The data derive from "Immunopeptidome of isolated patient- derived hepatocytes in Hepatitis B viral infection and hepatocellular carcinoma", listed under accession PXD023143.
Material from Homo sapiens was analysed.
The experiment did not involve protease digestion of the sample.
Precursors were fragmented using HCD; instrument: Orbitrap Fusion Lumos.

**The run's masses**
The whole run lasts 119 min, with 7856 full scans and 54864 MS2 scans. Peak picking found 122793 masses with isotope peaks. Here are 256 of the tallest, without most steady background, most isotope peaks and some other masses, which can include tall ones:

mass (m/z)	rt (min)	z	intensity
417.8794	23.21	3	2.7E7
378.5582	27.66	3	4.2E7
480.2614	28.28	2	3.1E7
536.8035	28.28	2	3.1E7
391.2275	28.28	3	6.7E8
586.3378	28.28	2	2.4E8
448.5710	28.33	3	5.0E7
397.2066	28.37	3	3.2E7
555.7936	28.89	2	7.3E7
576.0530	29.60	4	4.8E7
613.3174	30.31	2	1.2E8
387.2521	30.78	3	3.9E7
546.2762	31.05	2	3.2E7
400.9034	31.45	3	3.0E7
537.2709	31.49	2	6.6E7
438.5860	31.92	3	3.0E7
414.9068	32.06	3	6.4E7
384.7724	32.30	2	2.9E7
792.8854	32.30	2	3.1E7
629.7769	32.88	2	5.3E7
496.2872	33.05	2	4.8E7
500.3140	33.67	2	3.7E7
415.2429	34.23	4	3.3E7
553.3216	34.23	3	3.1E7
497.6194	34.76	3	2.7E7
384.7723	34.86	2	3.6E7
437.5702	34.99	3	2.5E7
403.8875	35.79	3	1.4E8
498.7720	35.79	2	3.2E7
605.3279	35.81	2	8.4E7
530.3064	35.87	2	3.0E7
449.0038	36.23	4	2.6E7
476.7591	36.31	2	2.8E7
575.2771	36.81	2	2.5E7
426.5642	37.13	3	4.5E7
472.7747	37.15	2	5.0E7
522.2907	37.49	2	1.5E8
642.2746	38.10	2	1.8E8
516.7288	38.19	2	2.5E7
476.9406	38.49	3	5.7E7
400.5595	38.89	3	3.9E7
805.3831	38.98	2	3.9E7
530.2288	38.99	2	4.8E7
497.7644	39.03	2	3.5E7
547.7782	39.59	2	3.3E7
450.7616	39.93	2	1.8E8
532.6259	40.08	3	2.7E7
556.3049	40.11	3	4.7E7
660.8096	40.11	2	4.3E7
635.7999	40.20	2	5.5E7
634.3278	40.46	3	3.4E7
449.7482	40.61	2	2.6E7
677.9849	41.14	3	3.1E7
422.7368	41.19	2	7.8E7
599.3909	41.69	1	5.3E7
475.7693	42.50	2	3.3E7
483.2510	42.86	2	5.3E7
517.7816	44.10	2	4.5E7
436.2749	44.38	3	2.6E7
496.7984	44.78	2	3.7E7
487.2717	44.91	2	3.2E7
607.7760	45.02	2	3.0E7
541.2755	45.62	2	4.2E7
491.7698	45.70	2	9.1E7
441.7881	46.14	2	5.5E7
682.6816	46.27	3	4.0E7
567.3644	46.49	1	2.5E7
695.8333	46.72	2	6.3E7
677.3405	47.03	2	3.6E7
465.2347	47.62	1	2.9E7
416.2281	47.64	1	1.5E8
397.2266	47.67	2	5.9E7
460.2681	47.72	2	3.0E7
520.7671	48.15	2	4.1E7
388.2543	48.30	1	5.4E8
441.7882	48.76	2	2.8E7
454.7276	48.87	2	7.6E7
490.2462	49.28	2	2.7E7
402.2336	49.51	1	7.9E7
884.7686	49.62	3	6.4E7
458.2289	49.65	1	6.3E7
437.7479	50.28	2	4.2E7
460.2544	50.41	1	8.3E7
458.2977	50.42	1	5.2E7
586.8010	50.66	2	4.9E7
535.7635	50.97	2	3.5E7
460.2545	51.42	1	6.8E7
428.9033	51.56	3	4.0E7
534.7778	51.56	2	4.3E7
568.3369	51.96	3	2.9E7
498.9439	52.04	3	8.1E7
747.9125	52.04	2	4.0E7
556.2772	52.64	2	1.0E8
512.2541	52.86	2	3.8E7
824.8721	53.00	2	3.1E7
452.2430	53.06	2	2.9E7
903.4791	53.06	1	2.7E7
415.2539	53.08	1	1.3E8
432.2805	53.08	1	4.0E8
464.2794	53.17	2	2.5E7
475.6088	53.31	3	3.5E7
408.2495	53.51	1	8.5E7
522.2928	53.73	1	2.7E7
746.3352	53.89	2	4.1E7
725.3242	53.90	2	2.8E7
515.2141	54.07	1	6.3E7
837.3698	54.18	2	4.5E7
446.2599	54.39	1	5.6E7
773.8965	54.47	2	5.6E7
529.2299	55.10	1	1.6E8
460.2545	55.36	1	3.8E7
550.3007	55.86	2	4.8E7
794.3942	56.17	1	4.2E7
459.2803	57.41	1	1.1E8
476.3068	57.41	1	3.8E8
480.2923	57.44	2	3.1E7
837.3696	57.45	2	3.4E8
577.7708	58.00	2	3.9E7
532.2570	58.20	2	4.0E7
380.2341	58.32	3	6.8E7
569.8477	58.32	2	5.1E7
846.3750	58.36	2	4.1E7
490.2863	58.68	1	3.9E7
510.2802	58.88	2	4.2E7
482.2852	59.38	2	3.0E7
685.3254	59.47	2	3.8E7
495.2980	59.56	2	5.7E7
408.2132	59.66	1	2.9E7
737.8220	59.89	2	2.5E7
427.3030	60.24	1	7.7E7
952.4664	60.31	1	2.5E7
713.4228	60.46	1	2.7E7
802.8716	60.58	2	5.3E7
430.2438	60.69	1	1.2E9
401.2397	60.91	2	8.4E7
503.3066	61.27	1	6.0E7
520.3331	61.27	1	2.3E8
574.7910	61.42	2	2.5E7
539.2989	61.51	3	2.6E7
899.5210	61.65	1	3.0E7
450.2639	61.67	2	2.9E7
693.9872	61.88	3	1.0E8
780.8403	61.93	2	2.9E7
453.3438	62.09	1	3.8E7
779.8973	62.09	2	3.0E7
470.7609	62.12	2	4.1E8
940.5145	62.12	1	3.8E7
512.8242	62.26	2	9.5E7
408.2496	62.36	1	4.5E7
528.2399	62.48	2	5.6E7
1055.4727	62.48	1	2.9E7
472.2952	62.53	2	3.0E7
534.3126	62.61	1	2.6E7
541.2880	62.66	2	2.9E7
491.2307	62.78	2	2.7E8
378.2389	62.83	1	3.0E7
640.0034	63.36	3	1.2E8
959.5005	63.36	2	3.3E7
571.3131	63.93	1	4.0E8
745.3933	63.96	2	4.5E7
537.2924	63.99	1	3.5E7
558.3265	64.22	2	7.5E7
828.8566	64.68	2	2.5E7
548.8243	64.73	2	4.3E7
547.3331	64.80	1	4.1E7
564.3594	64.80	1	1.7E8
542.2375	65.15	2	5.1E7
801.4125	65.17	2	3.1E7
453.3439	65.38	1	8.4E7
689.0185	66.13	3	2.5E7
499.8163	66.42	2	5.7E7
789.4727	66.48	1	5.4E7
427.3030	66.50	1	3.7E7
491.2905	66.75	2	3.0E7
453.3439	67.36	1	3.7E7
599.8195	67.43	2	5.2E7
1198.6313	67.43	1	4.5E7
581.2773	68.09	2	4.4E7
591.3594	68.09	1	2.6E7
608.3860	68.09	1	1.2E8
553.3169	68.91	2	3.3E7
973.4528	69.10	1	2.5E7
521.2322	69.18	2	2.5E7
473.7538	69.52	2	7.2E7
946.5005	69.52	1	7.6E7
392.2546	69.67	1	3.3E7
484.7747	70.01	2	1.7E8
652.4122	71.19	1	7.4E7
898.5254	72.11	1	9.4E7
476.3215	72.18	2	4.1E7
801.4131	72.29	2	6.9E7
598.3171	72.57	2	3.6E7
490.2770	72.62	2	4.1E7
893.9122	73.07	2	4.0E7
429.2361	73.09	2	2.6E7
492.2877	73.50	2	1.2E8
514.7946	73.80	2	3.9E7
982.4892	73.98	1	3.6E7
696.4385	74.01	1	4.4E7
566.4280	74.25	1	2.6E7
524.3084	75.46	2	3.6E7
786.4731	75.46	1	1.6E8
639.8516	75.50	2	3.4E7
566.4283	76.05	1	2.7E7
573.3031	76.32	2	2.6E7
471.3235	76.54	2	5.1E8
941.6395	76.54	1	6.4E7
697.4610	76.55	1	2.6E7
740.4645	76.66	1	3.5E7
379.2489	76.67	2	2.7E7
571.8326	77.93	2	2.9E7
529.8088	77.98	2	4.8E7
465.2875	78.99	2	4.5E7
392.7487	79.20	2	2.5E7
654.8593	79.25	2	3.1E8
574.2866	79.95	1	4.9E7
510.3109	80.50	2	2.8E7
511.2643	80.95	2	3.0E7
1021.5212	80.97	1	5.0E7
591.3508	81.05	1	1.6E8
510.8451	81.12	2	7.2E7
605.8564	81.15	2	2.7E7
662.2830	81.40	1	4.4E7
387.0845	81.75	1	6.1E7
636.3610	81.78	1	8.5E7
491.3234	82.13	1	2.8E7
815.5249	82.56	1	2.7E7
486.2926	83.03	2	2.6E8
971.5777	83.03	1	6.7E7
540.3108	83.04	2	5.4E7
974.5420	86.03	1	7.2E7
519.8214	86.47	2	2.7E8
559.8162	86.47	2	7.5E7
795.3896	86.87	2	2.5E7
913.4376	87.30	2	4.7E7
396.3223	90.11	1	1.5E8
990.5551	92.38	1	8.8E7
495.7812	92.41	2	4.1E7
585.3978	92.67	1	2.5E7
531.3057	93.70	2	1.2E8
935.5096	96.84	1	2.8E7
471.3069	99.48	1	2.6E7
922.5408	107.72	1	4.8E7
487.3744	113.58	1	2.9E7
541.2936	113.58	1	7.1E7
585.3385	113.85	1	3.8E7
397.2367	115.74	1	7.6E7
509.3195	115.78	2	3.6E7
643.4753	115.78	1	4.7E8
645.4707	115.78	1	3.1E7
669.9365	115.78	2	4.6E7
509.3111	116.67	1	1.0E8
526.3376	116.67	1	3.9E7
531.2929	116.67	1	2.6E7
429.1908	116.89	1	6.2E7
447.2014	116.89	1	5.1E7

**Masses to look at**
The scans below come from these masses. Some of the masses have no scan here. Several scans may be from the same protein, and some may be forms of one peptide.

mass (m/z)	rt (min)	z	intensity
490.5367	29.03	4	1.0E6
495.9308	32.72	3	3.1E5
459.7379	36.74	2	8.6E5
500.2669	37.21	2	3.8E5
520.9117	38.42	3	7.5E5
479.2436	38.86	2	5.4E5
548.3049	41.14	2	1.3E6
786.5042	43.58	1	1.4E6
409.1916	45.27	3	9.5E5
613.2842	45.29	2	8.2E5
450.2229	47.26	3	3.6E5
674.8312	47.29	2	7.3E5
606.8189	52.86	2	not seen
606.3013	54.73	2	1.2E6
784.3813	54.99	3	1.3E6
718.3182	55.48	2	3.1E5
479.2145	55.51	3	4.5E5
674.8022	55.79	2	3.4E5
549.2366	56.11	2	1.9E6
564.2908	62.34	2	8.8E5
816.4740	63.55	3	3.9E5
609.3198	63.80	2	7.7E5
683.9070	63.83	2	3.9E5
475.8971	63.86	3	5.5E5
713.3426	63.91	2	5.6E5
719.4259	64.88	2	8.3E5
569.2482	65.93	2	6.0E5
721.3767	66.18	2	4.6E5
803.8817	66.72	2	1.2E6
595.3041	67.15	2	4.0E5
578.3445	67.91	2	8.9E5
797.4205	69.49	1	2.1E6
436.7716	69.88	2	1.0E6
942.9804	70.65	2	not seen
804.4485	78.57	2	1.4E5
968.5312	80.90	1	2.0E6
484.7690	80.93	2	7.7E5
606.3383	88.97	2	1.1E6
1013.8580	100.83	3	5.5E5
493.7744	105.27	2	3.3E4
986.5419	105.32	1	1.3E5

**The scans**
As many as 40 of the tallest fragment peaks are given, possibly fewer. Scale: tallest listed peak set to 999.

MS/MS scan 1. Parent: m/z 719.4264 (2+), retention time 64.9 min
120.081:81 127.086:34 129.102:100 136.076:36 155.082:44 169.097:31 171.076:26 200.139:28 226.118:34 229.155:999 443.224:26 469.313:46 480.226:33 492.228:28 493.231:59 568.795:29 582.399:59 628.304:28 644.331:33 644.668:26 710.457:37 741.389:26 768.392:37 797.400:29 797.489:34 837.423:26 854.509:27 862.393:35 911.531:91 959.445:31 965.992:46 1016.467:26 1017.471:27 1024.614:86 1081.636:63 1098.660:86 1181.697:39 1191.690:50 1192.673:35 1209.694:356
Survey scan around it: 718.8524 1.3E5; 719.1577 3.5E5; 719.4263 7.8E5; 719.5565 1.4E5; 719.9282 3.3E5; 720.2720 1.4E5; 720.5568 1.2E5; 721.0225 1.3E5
Assigned peaks: 229.155: y2+, 200.139: b2+, 469.313: b5+, 582.399: b6+, 710.457: b8+, 797.489: b9+, 854.509: b10+, 911.531: b11+, 1024.614: b12+, 1081.636: b13+, 1209.694: b14+, 1191.690: b14-H2O+, 1192.673: b14-NH3+, 1181.697: a14+, 226.118: int QP
Best match: AKVAVLGASGGIGQPL
Posterior probability: 0.99
Could also be: none in contention

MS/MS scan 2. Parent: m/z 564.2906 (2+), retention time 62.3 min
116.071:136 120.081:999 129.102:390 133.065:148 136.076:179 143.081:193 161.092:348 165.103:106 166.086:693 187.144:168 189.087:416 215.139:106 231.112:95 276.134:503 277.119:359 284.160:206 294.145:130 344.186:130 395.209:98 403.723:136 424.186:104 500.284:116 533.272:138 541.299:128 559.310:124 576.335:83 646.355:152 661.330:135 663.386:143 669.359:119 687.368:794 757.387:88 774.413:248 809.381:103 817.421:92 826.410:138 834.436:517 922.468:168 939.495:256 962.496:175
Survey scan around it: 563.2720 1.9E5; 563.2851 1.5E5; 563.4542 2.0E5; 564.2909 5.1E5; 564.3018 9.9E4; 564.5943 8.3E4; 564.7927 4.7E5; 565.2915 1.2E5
Assigned peaks: 166.086: y1+, 294.145: y2+, 826.410: y6+, 939.495: y7+, 189.087: b2+, 559.310: b5+, 687.368: b6+, 344.186: b6++, 834.436: b7+, 962.496: b8+, 276.134: y2-H2O+, 277.119: y2-NH3+, 424.186: y3-NH3+, 809.381: y6-NH3+, 922.468: y7-NH3+, 284.160: b3-H2O+, 541.299: b5-H2O+, 669.359: b6-H2O+, 161.092: a2+, 187.144: int TL-CO, 215.139: int TL, 533.272: int KEQF, 120.081: imm(F)
Best match: STLKEQFQF
Posterior probability: 0.99
Could also be: none in contention

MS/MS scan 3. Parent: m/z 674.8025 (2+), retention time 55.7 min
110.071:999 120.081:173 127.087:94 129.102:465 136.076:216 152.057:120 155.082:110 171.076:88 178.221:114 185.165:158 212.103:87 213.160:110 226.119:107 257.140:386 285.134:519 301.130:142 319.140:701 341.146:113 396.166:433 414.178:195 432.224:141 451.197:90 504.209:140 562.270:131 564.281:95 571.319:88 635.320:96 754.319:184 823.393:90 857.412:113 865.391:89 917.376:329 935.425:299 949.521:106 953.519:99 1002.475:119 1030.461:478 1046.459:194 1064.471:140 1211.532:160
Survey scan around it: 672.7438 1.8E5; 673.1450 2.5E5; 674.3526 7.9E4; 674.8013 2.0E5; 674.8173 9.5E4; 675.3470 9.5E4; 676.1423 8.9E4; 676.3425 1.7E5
Assigned peaks: 319.140: y2+, 432.224: y3+, 935.425: y7+, 1064.471: y8+, 1211.532: y9+, 285.134: b2+, 414.178: b3+, 754.319: b6+, 917.376: b7+, 1030.461: b8+, 301.130: y2-H2O+, 1046.459: y8-H2O+, 396.166: b3-H2O+, 257.140: a2+, 212.103: int PN, 341.146: int EPN, 504.209: int PNEY, 110.071: imm(H), 120.081: imm(F), 136.076: imm(Y)
Best match: HFEPNEYIHY
Posterior probability: 0.99
Could also be: none in contention

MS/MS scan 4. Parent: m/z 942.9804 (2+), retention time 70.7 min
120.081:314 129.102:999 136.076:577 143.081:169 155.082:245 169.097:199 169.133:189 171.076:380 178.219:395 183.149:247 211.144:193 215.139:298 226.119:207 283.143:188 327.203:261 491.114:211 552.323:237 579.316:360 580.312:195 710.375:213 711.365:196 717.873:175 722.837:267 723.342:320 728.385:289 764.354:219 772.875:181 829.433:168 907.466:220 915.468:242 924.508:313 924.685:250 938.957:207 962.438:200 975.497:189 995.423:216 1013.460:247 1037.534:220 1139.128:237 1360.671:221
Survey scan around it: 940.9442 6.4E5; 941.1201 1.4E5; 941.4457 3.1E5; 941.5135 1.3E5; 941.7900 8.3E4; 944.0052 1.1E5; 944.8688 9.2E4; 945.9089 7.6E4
Assigned peaks: -
Best match: unknown

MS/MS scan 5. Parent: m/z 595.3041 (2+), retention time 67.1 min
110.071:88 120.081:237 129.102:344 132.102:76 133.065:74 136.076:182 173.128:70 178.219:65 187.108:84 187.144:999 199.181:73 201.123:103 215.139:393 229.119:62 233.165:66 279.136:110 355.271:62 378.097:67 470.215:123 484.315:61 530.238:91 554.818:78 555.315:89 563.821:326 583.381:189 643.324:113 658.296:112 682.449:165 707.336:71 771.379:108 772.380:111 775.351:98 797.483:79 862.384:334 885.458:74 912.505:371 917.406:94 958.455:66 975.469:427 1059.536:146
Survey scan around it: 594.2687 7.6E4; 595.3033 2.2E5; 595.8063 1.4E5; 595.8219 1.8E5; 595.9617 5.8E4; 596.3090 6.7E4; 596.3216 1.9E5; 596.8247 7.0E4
Assigned peaks: 470.215: y3+, 775.351: y6+, 862.384: y7+, 975.469: y8+, 215.139: b2+, 555.315: b6-H2O+, 187.144: a2+, 173.128: int IS-CO, 201.123: int IS, 110.071: imm(H), 120.081: imm(F)
Best match: TIISGTFHQW
Posterior probability: 0.90
Could also be: none in contention
Another precursor seems to contribute: KLLEVVDDM(+15.99)L/2 at m/z 595.82, with 132.102: y1+, 279.136: y2+, 355.271: b3+, 484.315: b4+, 583.381: b5+, 682.449: b6+, 912.505: b8+, 1059.536: b9+

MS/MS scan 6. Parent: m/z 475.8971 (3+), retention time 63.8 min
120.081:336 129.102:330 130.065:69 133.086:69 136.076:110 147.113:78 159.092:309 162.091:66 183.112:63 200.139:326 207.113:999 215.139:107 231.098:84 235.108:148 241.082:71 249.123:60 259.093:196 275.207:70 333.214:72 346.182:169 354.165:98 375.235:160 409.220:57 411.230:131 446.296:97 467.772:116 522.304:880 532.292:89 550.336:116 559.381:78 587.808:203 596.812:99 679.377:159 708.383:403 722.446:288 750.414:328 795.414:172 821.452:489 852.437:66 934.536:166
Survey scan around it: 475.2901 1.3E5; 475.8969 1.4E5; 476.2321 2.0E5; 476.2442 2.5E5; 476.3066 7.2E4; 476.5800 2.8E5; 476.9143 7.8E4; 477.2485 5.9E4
Assigned peaks: 375.235: y3+, 522.304: y4+, 708.383: y5+, 795.414: y6+, 852.437: y7+, 346.182: y5-NH3++, 120.081: imm(F), 159.092: imm(W)
Best match: SKDNEGSWFRSL
Posterior probability: 0.90
Could also be: none in contention

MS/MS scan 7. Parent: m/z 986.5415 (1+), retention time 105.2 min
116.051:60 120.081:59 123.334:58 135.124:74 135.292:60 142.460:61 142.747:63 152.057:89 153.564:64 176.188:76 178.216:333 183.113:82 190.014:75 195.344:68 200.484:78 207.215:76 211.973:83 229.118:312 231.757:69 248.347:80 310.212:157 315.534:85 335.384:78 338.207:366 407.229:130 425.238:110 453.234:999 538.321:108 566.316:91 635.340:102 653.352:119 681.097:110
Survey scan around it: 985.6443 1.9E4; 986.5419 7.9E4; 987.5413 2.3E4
Assigned peaks: 338.207: b3+, 453.234: b4+, 566.316: b5+, 653.352: b6+, 635.340: b6-H2O+, 310.212: a3+, 425.238: a4+, 538.321: a5+, 229.118: int ID
Best match: (-17.03)-QLIDLSTTL
Posterior probability: 0.98
Could also be: none in contention

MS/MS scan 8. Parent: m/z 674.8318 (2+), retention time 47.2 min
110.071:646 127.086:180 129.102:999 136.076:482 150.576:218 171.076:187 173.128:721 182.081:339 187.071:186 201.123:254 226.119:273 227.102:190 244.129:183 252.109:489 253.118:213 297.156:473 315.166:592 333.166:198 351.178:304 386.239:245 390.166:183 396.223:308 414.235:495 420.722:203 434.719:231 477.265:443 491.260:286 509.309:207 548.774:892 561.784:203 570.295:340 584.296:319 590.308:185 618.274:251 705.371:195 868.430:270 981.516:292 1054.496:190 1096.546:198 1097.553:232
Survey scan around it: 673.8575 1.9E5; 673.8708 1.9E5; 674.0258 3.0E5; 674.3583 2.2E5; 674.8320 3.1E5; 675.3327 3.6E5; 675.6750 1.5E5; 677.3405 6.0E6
Assigned peaks: 182.081: y1+, 253.118: y2+, 1097.553: y9+, 252.109: b2+, 351.178: b3+, 705.371: b6+, 868.430: b7+, 434.719: b7++, 981.516: b8+, 491.260: b8++, 1096.546: b9+, 548.774: b9++, 584.296: b10++, 333.166: b3-H2O+, 187.071: int DA, 227.102: int PE, 390.166: int PEY, 618.274: int PEYLD, 110.071: imm(H), 136.076: imm(Y)
Best match: HNVKPEYLDAY
Posterior probability: 0.99
Could also be: none in contention

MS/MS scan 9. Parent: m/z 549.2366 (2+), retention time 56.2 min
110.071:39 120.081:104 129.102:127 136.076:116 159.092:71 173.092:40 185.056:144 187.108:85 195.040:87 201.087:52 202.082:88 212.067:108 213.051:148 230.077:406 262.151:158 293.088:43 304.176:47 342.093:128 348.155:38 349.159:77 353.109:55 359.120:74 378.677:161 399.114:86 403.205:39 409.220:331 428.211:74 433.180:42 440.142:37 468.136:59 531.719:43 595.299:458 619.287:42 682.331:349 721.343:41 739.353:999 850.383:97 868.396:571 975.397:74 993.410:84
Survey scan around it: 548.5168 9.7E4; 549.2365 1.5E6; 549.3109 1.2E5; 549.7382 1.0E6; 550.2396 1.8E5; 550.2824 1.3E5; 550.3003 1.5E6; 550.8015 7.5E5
Assigned peaks: 262.151: y2+, 409.220: y3+, 595.299: y4+, 682.331: y5+, 739.353: y6+, 868.396: y7+, 230.077: b2+, 359.120: b3+, 721.343: y6-H2O+, 850.383: y7-H2O+, 212.067: b2-H2O+, 213.051: b2-NH3+, 342.093: b3-NH3+, 399.114: b4-NH3+, 975.397: b8-NH3+, 202.082: a2+, 304.176: int FR, 120.081: imm(F), 159.092: imm(W)
Best match: DNEGSWFRS
Posterior probability: 0.99
Could also be: none in contention

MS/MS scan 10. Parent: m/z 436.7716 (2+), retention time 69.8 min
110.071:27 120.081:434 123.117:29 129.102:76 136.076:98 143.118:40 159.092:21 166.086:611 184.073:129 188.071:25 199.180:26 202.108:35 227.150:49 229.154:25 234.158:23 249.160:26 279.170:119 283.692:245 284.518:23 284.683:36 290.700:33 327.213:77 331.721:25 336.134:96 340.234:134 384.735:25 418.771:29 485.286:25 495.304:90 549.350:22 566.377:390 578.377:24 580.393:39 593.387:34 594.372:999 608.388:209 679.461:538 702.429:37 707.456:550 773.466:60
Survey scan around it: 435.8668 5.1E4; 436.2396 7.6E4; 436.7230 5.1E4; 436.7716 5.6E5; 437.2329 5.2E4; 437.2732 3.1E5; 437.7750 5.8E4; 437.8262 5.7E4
Assigned peaks: 166.086: y1+, 279.170: y2+, 702.429: y6+, 773.466: y7+, 327.213: b3+, 594.372: b6+, 707.456: b7+, 143.118: a2+, 566.377: a6+, 679.461: a7+, 120.081: imm(F)
Best match: VARGPLLF
Posterior probability: 0.99
Could also be: none in contention

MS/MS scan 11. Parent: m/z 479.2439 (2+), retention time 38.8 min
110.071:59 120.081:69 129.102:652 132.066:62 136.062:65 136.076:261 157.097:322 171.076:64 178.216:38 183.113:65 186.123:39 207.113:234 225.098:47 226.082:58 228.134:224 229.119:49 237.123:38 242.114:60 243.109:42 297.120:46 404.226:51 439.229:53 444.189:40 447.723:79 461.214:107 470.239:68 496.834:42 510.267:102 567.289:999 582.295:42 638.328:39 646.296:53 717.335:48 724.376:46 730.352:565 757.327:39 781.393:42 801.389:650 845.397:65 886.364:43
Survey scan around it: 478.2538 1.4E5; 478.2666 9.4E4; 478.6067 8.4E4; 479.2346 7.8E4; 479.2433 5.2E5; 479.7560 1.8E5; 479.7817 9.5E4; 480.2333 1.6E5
Assigned peaks: 439.229: y3+, 510.267: y4+, 567.289: y5+, 730.352: y6+, 801.389: y7+, 157.097: b2+, 228.134: b3+, 129.102: a2+, 470.239: prec-H2O++, 136.076: imm(Y)
Best match: GVAYGATRY
Posterior probability: 0.99
Could also be: none in contention

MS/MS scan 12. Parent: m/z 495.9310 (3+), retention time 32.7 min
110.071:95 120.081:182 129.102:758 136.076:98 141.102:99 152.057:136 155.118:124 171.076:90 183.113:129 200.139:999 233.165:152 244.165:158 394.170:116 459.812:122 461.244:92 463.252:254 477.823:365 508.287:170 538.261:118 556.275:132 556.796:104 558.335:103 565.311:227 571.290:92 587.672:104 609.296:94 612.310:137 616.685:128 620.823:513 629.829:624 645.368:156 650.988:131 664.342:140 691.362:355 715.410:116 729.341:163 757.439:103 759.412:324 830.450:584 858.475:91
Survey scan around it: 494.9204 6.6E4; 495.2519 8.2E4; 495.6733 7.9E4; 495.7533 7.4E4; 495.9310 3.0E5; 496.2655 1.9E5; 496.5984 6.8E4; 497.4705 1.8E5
Assigned peaks: 558.335: y5+, 645.368: y6+, 759.412: y7+, 830.450: y8+, 508.287: y10++, 565.311: y11++, 629.829: y12++, 556.796: y11-NH3++, 620.823: y12-H2O++, 200.139: a2+
Best match: NIENGKANSVRNAV
Posterior probability: 0.99
Could also be: none in contention

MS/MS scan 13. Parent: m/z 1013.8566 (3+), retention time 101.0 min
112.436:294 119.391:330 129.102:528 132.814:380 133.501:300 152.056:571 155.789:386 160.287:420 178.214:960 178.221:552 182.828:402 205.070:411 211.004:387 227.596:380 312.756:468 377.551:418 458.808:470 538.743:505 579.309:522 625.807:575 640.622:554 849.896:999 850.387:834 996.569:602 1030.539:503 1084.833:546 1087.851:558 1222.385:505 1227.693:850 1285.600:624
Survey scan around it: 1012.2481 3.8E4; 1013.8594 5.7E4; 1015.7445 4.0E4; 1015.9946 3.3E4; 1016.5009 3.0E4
Assigned peaks: -
Best match: no peptide assigned

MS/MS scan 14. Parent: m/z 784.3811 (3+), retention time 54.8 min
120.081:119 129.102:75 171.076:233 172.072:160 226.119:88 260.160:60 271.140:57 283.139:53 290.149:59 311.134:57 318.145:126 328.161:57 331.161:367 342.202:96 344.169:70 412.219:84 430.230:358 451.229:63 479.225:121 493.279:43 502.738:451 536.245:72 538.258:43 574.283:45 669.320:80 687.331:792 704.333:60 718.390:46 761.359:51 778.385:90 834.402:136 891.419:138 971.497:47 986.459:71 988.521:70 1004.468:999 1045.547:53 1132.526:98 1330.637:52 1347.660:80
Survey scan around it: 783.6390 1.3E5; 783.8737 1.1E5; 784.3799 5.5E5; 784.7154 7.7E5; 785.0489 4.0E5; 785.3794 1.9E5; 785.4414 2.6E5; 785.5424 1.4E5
Assigned peaks: 1004.468: b8+, 502.738: b8++, 538.258: b9++, 1132.526: b10+, 986.459: b8-H2O+, 120.081: imm(F)
Best match: EVYNFTLHAGDELTLMGQAEI
Posterior probability: 0.60
Could also be: none in contention

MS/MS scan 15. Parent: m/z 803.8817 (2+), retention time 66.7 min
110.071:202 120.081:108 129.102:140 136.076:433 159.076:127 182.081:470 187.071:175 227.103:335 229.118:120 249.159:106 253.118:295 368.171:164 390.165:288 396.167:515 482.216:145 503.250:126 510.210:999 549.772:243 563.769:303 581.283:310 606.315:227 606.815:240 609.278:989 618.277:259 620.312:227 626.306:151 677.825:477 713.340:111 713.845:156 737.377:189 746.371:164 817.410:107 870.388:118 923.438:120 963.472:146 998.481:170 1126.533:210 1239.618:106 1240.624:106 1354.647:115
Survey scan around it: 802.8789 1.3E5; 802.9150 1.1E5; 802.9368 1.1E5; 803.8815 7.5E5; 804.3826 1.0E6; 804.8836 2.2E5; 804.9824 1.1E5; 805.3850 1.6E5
Against scan 8, the neutral mass is about 258.10 Da heavier. Shared peaks include scan 8's y1+ and y2+. Moved by the same mass, divided by the ion's charge: that scan's b2+ to 510.210 (b4+ here), b3+ to 609.278 (b5+ here), b6+ to 963.472 (b8+ here), b7+ to 1126.533 (b9+ here), b7++ to 563.769 (b9++ here).
Assigned peaks: 182.081: y1+, 253.118: y2+, 870.388: y7+, 998.481: y8+, 396.167: b3+, 510.210: b4+, 609.278: b5+, 737.377: b6+, 963.472: b8+, 1126.533: b9+, 563.769: b9++, 1239.618: b10+, 620.312: b10++, 1354.647: b11+, 677.825: b11++, 713.340: b12++, 368.171: a3+, 482.216: a4+, 581.283: a5+, 159.076: int DA-CO, 187.071: int DA, 227.103: int PE, 229.118: int LD, 390.165: int PEY, 503.250: int PEYL, 618.277: int PEYLD, 110.071: imm(H), 120.081: imm(F), 136.076: imm(Y), 713.845: b12++ M+1, 1240.624: b10+ M+1
Best match: (-17.03)-QFHNVKPEYLDAY
Posterior probability: 0.99
Could also be: none in contention

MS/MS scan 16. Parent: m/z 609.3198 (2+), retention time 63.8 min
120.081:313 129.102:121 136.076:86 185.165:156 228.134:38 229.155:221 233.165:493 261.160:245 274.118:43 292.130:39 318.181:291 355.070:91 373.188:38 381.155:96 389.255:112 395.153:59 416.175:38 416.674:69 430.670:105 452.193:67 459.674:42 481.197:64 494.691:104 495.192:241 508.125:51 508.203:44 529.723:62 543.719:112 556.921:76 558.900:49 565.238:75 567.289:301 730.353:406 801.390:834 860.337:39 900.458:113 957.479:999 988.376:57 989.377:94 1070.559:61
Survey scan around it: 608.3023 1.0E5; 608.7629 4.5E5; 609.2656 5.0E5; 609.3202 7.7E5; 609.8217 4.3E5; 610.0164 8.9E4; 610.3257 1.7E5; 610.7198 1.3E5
Against scan 11, the neutral mass is about 260.15 Da heavier. Recurring here: scan 11's y5+, y6+ and y7+.
Assigned peaks: 567.289: y5+, 730.353: y6+, 801.390: y7+, 900.458: y8+, 957.479: y9+, 1070.559: y10+, 261.160: b2+, 318.181: b3+, 233.165: a2+, 228.134: int GVA, 292.130: int AYG, 120.081: imm(F), 136.076: imm(Y)
Best match: FLGVAYGATRY
Posterior probability: 0.99
Could also be: none in contention

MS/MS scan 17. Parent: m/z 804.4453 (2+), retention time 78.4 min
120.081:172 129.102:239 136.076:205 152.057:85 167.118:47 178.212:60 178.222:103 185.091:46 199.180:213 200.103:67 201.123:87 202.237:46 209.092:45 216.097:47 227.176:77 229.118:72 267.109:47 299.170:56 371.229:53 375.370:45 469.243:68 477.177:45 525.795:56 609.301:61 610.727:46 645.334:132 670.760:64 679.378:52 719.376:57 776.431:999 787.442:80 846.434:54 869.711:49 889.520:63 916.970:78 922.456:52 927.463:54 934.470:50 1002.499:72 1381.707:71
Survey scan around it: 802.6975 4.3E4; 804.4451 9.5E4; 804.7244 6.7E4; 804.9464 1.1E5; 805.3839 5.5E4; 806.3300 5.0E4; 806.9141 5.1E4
Assigned peaks: 469.243: y4+, 679.378: y6+, 776.431: y7+, 889.520: y8+, 1381.707: y13+, 227.176: b2+, 371.229: b4+, 719.376: b7+, 199.180: a2+, 267.109: int HE, 299.170: int NAL, 645.334: int PPLHEA, 136.076: imm(Y)
Best match: LLGSYNALPPLHEAL
Posterior probability: 0.90
Could also be: none in contention

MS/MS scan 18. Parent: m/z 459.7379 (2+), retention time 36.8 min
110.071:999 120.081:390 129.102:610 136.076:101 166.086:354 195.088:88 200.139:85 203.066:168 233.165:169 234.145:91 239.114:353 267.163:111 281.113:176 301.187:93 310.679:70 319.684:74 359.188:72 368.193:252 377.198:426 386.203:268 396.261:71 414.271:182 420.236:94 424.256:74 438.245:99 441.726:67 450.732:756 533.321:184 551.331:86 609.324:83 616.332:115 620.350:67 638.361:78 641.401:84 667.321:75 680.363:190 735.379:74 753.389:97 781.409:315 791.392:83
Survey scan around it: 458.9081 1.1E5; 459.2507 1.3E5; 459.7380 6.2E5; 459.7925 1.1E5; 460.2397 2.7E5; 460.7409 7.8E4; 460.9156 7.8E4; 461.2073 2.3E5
Assigned peaks: 166.086: y1+, 281.113: y2+, 609.324: y5+, 680.363: y6+, 781.409: y7+, 239.114: b2+, 438.245: b4+, 551.331: b5+, 638.361: b6+, 319.684: b6++, 753.389: b7+, 377.198: b7++, 420.236: b4-H2O+, 533.321: b5-H2O+, 267.163: b5-H2O++, 620.350: b6-H2O+, 310.679: b6-H2O++, 735.379: b7-H2O+, 368.193: b7-H2O++, 450.732: prec-H2O++, 200.139: int AK, 203.066: int SD, 301.187: int TAK, 414.271: int TAKI, 110.071: imm(H), 120.081: imm(F)
Best match: HTAKISDF
Posterior probability: 0.99
Could also be: none in contention

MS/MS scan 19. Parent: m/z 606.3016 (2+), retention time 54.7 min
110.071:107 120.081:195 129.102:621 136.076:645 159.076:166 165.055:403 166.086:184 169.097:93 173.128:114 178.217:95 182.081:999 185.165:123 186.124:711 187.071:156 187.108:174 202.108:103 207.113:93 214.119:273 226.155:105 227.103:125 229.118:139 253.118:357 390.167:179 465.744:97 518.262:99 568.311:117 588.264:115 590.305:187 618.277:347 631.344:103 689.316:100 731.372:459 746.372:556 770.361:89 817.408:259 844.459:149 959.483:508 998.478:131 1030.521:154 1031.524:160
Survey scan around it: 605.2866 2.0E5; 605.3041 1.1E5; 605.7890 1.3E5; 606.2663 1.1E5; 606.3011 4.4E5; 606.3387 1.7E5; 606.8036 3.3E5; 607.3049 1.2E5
Against scan 8, this peptide measures about 137.06 Da lighter. The peaks in common include scan 8's y1+ and y2+. Shifted by that mass: scan 8's b3+ to 214.119 (b2+ here), b6+ to 568.311 (b5+ here), b7+ to 731.372 (b6+ here), b8+ to 844.459 (b7+ here), b9+ to 959.483 (b8+ here).
Assigned peaks: 182.081: y1+, 253.118: y2+, 998.478: y8+, 214.119: b2+, 568.311: b5+, 731.372: b6+, 844.459: b7+, 959.483: b8+, 1030.521: b9+, 186.124: a2+, 159.076: int DA-CO, 187.071: int DA, 226.155: int KP, 227.103: int PE, 229.118: int LD, 390.167: int PEY, 518.262: int KPEY, 618.277: int PEYLD, 689.316: int PEYLDA, 136.076: imm(Y), 1031.524: b9+ M+1
Best match: NVKPEYLDAY
Posterior probability: 0.99
Could also be: none in contention

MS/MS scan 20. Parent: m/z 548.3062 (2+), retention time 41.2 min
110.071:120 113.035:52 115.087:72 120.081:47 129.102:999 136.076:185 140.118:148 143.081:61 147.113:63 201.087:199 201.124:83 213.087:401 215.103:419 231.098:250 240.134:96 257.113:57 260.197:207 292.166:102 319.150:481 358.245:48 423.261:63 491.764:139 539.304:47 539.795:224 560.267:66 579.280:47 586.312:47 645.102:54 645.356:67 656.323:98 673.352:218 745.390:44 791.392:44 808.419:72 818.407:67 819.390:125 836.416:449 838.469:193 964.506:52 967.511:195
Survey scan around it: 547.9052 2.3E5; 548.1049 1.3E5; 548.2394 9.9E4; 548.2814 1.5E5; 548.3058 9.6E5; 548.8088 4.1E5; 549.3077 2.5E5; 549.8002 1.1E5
Assigned peaks: 260.197: y2+, 423.261: y3+, 838.469: y7+, 967.511: y8+, 560.267: b5+, 673.352: b6+, 836.416: b7+, 964.506: b8+, 240.134: b2-H2O+, 215.103: b4-NH3++, 656.323: b6-NH3+, 818.407: b7-H2O+, 819.390: b7-NH3+, 645.356: a6+, 808.419: a7+, 539.304: prec-H2O++, 539.795: prec-NH3++, 213.087: int ET-H2O, 231.098: int ET, 292.166: int YK, 136.076: imm(Y)
Best match: KETSNLYKI
Posterior probability: 0.98
Could also be: none in contention

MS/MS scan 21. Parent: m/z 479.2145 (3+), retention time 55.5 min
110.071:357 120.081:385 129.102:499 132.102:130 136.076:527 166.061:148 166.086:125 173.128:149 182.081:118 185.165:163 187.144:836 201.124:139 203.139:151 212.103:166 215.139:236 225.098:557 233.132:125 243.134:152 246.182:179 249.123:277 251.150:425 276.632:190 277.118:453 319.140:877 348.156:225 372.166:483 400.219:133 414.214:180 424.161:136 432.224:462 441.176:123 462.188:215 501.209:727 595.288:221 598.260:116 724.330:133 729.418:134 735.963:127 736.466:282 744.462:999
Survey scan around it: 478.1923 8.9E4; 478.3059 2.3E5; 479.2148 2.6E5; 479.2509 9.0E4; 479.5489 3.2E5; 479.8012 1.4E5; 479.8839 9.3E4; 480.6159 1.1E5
Compared with scan 3, the neutral mass is about 87.03 Da heavier. The peaks in common include that scan's y2+ and y3+. Shifted by that mass: that scan's b2+ to 372.166 (b3+ here), b3+ to 501.209 (b4+ here).
Assigned peaks: 182.081: y1+, 319.140: y2+, 432.224: y3+, 595.288: y4+, 724.330: y5+, 225.098: b2+, 372.166: b3+, 501.209: b4+, 598.260: b5+, 414.214: y3-H2O+, 212.103: int PN, 249.123: int FE-CO, 251.150: int IH, 277.118: int FE, 110.071: imm(H), 120.081: imm(F), 136.076: imm(Y)
Best match: SHFEPNEYIHY
Posterior probability: 0.99
Could also be: none in contention

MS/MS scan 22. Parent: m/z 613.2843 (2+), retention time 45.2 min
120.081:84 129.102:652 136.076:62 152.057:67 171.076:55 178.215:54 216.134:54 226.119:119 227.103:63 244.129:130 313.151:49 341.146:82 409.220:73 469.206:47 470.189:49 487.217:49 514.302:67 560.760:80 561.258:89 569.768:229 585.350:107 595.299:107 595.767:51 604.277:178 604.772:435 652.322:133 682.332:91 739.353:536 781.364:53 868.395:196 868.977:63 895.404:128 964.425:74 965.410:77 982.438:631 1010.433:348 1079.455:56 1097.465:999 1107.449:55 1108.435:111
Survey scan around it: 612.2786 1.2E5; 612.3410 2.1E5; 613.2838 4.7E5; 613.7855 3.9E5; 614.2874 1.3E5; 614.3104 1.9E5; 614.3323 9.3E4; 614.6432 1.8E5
Compared with scan 9, the neutral mass is about 128.10 Da heavier. The peaks in common include that scan's y3+, y4+, y5+, y6+ and y7+. Moved by the same mass: that scan's b3+ to 487.217 (b4+ here).
Assigned peaks: 409.220: y3+, 595.299: y4+, 682.332: y5+, 739.353: y6+, 868.395: y7+, 982.438: y8+, 1097.465: y9+, 244.129: b2+, 487.217: b4+, 964.425: b8+, 560.760: b9++, 965.410: y8-NH3+, 1079.455: y9-H2O+, 226.119: b2-H2O+, 227.103: b2-NH3+, 341.146: b3-NH3+, 469.206: b4-H2O+, 470.189: b4-NH3+, 216.134: a2+, 604.277: prec-H2O++, 604.772: prec-NH3++, 120.081: imm(F), 561.258: b9++ M+1
Best match: KDNEGSWFRS
Posterior probability: 0.99
Could also be: none in contention

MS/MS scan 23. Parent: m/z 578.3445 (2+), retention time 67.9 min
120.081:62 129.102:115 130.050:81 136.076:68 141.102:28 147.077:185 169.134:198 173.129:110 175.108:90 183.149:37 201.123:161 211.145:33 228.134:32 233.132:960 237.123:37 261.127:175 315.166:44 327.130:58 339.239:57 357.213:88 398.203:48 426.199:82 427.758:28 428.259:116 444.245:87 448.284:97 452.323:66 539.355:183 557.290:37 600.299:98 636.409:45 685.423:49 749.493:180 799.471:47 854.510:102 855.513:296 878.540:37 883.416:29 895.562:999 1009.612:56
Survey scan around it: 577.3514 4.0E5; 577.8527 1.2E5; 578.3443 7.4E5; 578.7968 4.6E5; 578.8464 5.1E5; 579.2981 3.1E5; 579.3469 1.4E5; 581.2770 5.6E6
Assigned peaks: 147.077: y1+, 357.213: y3+, 444.245: y4+, 685.423: y6+, 895.562: y8+, 448.284: y8++, 261.127: b2+, 799.471: b7+, 1009.612: b9+, 130.050: y1-NH3+, 878.540: y8-NH3+, 233.132: a2+, 173.129: int IS-CO, 183.149: int IP-CO, 201.123: int IS, 211.145: int IP, 339.239: int PLK, 452.323: int IPLK, 539.355: int PLKIS, 636.409: int PLKISP
Best match: M(+15.99)IPLKISPLQ
Posterior probability: 0.99
Could also be: none in contention

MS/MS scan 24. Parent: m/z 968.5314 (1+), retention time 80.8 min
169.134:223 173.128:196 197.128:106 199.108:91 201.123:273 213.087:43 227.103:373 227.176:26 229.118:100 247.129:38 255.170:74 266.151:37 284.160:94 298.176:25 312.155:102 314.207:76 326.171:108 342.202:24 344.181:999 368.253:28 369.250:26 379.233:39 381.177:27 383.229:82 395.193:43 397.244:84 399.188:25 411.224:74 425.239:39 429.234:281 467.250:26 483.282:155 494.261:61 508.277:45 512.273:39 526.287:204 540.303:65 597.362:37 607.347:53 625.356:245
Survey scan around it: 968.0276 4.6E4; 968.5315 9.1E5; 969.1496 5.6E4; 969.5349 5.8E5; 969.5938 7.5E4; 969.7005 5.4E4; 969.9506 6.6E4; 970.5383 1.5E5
Assigned peaks: 247.129: y2+, 344.181: y3+, 540.303: y5+, 201.123: b2+, 314.207: b3+, 429.234: b4+, 526.287: b5+, 625.356: b6+, 229.118: y2-H2O+, 326.171: y3-H2O+, 425.239: y4-H2O+, 411.224: b4-H2O+, 508.277: b5-H2O+, 607.347: b6-H2O+, 173.128: a2+, 597.362: a6+, 169.134: int PV-CO, 197.128: int PV, 199.108: int PE-CO, 213.087: int DP, 227.103: int PE, 227.176: int LL, 312.155: int DPV, 342.202: int LLD
Best match: SLLDPVPEV
Posterior probability: 0.99
Could also be: none in contention

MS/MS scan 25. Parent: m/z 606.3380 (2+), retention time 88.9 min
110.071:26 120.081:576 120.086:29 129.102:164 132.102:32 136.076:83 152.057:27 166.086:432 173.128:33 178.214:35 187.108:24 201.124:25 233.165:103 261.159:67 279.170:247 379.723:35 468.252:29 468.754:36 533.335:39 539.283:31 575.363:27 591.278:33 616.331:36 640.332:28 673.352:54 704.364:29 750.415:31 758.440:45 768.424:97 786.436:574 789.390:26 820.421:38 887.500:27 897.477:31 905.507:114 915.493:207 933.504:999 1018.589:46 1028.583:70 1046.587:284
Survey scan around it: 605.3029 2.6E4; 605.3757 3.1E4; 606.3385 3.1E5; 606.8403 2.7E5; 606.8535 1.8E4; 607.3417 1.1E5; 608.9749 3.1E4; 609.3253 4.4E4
Assigned peaks: 166.086: y1+, 279.170: y2+, 616.331: b6+, 673.352: b7+, 786.436: b8+, 933.504: b9+, 1046.587: b10+, 261.159: y2-H2O+, 768.424: b8-H2O+, 915.493: b9-H2O+, 1028.583: b10-H2O+, 758.440: a8+, 905.507: a9+, 1018.589: a10+, 120.081: imm(F)
Best match: KTLGTDGLFLF
Posterior probability: 0.95
Could also be: none in contention

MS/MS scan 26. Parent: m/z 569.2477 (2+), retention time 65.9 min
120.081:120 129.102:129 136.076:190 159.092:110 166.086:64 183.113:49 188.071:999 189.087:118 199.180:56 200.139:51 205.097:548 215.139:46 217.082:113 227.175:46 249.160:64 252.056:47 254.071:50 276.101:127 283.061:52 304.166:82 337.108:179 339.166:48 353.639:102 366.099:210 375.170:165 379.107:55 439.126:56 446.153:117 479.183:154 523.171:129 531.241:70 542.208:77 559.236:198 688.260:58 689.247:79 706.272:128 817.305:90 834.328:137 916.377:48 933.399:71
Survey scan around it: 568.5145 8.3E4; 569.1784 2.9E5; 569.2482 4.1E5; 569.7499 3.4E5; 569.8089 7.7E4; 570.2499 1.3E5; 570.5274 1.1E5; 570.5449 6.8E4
Assigned peaks: 205.097: y1+, 304.166: y2+, 217.082: b2+, 446.153: b4+, 559.236: b5+, 706.272: b6+, 834.328: b7+, 933.399: b8+, 542.208: b5-NH3+, 688.260: b6-H2O+, 689.247: b6-NH3+, 817.305: b7-NH3+, 916.377: b8-NH3+, 189.087: a2+, 531.241: a5+, 375.170: int NIM(+15.99), 159.092: imm(W)
Best match: SEDNIM(+15.99)QVW
Posterior probability: 0.99
Could also be: none in contention

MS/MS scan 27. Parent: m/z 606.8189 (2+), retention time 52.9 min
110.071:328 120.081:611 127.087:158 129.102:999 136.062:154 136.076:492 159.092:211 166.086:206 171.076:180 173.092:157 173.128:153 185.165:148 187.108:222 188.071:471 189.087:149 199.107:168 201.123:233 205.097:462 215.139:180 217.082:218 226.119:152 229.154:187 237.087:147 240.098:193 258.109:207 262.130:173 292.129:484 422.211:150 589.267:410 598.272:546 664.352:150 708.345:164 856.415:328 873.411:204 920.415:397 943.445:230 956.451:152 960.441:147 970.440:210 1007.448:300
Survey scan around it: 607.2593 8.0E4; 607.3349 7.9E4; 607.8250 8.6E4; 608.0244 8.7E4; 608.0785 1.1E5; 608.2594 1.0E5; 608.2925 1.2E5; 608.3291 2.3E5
Assigned peaks: -
Best match: not identified

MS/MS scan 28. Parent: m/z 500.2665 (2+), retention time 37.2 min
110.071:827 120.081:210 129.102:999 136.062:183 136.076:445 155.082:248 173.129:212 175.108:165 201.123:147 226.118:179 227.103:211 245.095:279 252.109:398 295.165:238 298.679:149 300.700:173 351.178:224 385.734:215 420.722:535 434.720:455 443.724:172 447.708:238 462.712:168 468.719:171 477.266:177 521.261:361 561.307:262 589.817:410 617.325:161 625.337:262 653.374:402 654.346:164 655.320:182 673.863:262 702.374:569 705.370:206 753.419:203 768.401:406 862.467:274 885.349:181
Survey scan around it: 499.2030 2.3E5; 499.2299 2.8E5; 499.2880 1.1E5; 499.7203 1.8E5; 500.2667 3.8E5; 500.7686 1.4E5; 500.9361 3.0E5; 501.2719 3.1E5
Relative to scan 8, the neutral mass is about 349.13 Da lighter. The peaks in common include that scan's b2+, b3+, b6+ and b7++.
Assigned peaks: 295.165: y2+, 521.261: y4+, 862.467: y7+, 252.109: b2+, 351.178: b3+, 705.370: b6+, 434.720: b7++, 110.071: imm(H), 136.076: imm(Y)
Best match: HNVKPEYL
Posterior probability: 0.99
Could also be: none in contention

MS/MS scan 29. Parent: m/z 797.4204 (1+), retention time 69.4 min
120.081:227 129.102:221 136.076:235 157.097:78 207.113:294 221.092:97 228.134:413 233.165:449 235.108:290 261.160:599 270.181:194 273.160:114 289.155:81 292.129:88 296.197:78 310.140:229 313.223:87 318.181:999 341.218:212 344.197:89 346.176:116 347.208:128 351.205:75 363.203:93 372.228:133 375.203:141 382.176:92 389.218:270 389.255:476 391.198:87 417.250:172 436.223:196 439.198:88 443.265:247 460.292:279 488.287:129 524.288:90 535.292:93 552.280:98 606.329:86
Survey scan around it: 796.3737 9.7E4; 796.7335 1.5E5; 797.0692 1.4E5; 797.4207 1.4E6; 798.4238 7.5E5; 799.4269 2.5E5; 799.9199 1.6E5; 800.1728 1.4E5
Compared with scan 16, this peptide measures about 420.21 Da lighter. Shared peaks include that scan's b2+ and b3+. Moved by the same mass: that scan's y6+ to 310.140 (y3+ here).
Assigned peaks: 310.140: y3+, 261.160: b2+, 318.181: b3+, 417.250: b4+, 488.287: b5+, 292.129: y3-H2O+, 233.165: a2+, 389.255: a4+, 460.292: a5+, 228.134: int GVA, 270.181: int LGV, 341.218: int LGVA, 391.198: int GVAY, 120.081: imm(F), 136.076: imm(Y)
Best match: FLGVAYGA
Posterior probability: 0.98
Could also be: none in contention

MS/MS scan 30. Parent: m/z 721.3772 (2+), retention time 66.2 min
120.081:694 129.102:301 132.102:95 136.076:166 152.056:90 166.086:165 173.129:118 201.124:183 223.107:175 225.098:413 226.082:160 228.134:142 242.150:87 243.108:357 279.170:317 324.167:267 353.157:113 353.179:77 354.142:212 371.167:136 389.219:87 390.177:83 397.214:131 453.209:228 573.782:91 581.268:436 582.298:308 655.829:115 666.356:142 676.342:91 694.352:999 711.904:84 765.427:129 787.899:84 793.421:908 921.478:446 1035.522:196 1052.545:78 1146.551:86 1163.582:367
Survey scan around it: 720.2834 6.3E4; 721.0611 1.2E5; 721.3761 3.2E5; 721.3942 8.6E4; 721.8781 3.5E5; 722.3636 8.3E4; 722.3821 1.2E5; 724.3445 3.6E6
Assigned peaks: 132.102: y1+, 279.170: y2+, 225.098: b2+, 324.167: b3+, 453.209: b4+, 581.268: b5+, 694.352: b6+, 793.421: b7+, 397.214: b7++, 921.478: b8+, 1035.522: b9+, 1163.582: b10+, 582.298: b10++, 655.829: b11++, 389.219: y3-H2O+, 676.342: b6-H2O+, 1146.551: b10-NH3+, 573.782: b10-NH3++, 666.356: a6+, 765.427: a7+, 228.134: int VQ, 242.150: int QL, 243.108: int QN, 371.167: int QNQ, 390.177: int NQF, 120.081: imm(F)
Best match: SHVEQLVQNQFI
Posterior probability: 0.99
Could also be: none in contention

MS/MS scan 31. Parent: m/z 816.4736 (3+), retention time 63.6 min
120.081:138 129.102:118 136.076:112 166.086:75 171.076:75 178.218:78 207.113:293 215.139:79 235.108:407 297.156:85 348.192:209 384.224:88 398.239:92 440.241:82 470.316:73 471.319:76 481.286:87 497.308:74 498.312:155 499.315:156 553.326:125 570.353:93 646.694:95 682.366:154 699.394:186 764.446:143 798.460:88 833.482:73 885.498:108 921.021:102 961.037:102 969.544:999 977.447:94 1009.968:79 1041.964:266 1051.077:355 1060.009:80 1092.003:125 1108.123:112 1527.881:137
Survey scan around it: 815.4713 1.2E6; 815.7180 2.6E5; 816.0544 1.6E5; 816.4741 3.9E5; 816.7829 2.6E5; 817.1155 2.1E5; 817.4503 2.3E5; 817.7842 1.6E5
Assigned peaks: -
Best match: none found

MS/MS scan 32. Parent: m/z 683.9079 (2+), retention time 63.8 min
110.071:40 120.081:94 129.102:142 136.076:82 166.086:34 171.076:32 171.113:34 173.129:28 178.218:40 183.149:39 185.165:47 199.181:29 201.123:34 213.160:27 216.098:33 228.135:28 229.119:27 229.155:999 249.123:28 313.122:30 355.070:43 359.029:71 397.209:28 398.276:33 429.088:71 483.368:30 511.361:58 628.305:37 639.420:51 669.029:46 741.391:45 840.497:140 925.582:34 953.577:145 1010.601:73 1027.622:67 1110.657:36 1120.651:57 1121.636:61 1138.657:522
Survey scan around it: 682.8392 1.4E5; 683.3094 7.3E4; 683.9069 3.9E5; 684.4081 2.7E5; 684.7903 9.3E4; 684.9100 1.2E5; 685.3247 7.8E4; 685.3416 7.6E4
Relative to scan 1, this peptide measures about 71.04 Da lighter. Shared peaks include scan 1's y2+. Moved by the same mass: that scan's b5+ to 398.276 (b4+ here), b6+ to 511.361 (b5+ here), b8+ to 639.420 (b7+ here), b11+ to 840.497 (b10+ here), b12+ to 953.577 (b11+ here).
Assigned peaks: 229.155: y2+, 398.276: b4+, 511.361: b5+, 639.420: b7+, 840.497: b10+, 953.577: b11+, 1010.601: b12+, 1138.657: b13+, 397.209: y4-NH3+, 1120.651: b13-H2O+, 1121.636: b13-NH3+, 483.368: a5+, 925.582: a11+, 1110.657: a13+, 171.113: int VA, 185.165: int VL-CO, 213.160: int VL, 216.098: int GAS, 228.135: int GGI
Best match: KVAVLGASGGIGQPL
Posterior probability: 0.99
Could also be: none in contention

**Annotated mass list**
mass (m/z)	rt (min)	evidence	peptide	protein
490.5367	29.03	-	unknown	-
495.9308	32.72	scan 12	NIENGKANSVRNAV	ACO2
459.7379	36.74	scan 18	HTAKISDF	RBBP4 (or a close relative)
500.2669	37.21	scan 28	HNVKPEYL	NIPSNAP1
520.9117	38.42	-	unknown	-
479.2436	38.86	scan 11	GVAYGATRY	ATP5ME
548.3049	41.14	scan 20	KETSNLYKI	NIPSNAP1 (or a close relative)
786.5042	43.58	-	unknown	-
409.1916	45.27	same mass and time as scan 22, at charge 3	KDNEGSWFRS	NIPSNAP1
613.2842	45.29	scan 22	KDNEGSWFRS	NIPSNAP1
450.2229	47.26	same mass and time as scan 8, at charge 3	HNVKPEYLDAY	NIPSNAP1
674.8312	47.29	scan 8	HNVKPEYLDAY	NIPSNAP1
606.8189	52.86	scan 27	unknown	-
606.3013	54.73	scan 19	NVKPEYLDAY	NIPSNAP1
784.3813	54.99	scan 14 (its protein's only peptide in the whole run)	EVYNFTLHAGDELTLMGQAEI (uncertain)	GAREM2, if the peptide is right (rests on one peptide)
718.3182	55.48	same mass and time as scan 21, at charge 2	SHFEPNEYIHY	ACO2
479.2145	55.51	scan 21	SHFEPNEYIHY	ACO2
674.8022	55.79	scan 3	HFEPNEYIHY	ACO2
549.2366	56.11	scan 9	DNEGSWFRS	NIPSNAP1
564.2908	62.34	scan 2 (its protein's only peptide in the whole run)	STLKEQFQF	SERHL2 (rests on one peptide)
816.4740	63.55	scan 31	unknown	-
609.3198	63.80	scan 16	FLGVAYGATRY	ATP5ME
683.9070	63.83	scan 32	KVAVLGASGGIGQPL	MDH2
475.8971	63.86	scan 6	SKDNEGSWFRSL	NIPSNAP1
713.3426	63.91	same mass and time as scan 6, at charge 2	SKDNEGSWFRSL	NIPSNAP1
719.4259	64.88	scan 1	AKVAVLGASGGIGQPL	MDH2
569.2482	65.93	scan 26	SEDNIM(+15.99)QVW	RBBP4
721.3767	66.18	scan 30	SHVEQLVQNQFI	THNSL1
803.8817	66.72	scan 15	(-17.03)-QFHNVKPEYLDAY	NIPSNAP1
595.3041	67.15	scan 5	TIISGTFHQW	SIGMAR1
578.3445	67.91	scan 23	M(+15.99)IPLKISPLQ	NIPSNAP1
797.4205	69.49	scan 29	FLGVAYGA	ATP5ME
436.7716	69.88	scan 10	VARGPLLF	STARD3
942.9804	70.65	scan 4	unknown	-
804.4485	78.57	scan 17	LLGSYNALPPLHEAL	THNSL1
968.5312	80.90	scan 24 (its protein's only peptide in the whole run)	SLLDPVPEV	GCN1 (rests on one peptide)
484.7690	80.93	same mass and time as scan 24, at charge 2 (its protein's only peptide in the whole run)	SLLDPVPEV	GCN1 (rests on one peptide)
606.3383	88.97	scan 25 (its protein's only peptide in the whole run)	KTLGTDGLFLF	SELENON (rests on one peptide)
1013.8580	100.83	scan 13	unknown	-
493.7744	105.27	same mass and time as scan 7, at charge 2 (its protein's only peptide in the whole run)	(-17.03)-QLIDLSTTL	ABCD4 (rests on one peptide)
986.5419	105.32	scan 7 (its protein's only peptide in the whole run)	(-17.03)-QLIDLSTTL	ABCD4 (rests on one peptide)

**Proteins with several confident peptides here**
- Scans 1 and 32: 2 peptides of Malate dehydrogenase, mitochondrial (MDH2, P40926). These scans cover residues 25-40 of its 338 residues.
- Scans 3, 12 and 21: 3 peptides of Aconitate hydratase, mitochondrial (ACO2, Q99798). These scans cover residues 35-45 and 623-636 of its 780 residues.
- Scans 6, 8, 9, 15, 19, 20, 22, 23 and 28: 9 peptides of Protein NipSnap homolog 1 (NIPSNAP1, Q9BPW8). These scans cover residues 36-47, 66-87 and 275-284 of its 284 residues. 1 of the peptides could also come from a close relative.
- Scans 11, 16 and 29: 3 peptides of ATP synthase F(0) complex subunit e, mitochondrial (ATP5ME, P56385). These scans cover residues 20-30 of its 69 residues.
- Scans 17 and 30: 2 peptides of Threonine synthase-like 1 (THNSL1, Q8IYQ7). These scans cover residues 694-708 and 732-743 of its 743 residues.
- Scans 18 and 26: 2 peptides of Histone-binding protein RBBP4 (RBBP4, Q09028). These scans cover residues 373-380 and 394-402 of its 425 residues. 1 of the peptides could also come from a close relative.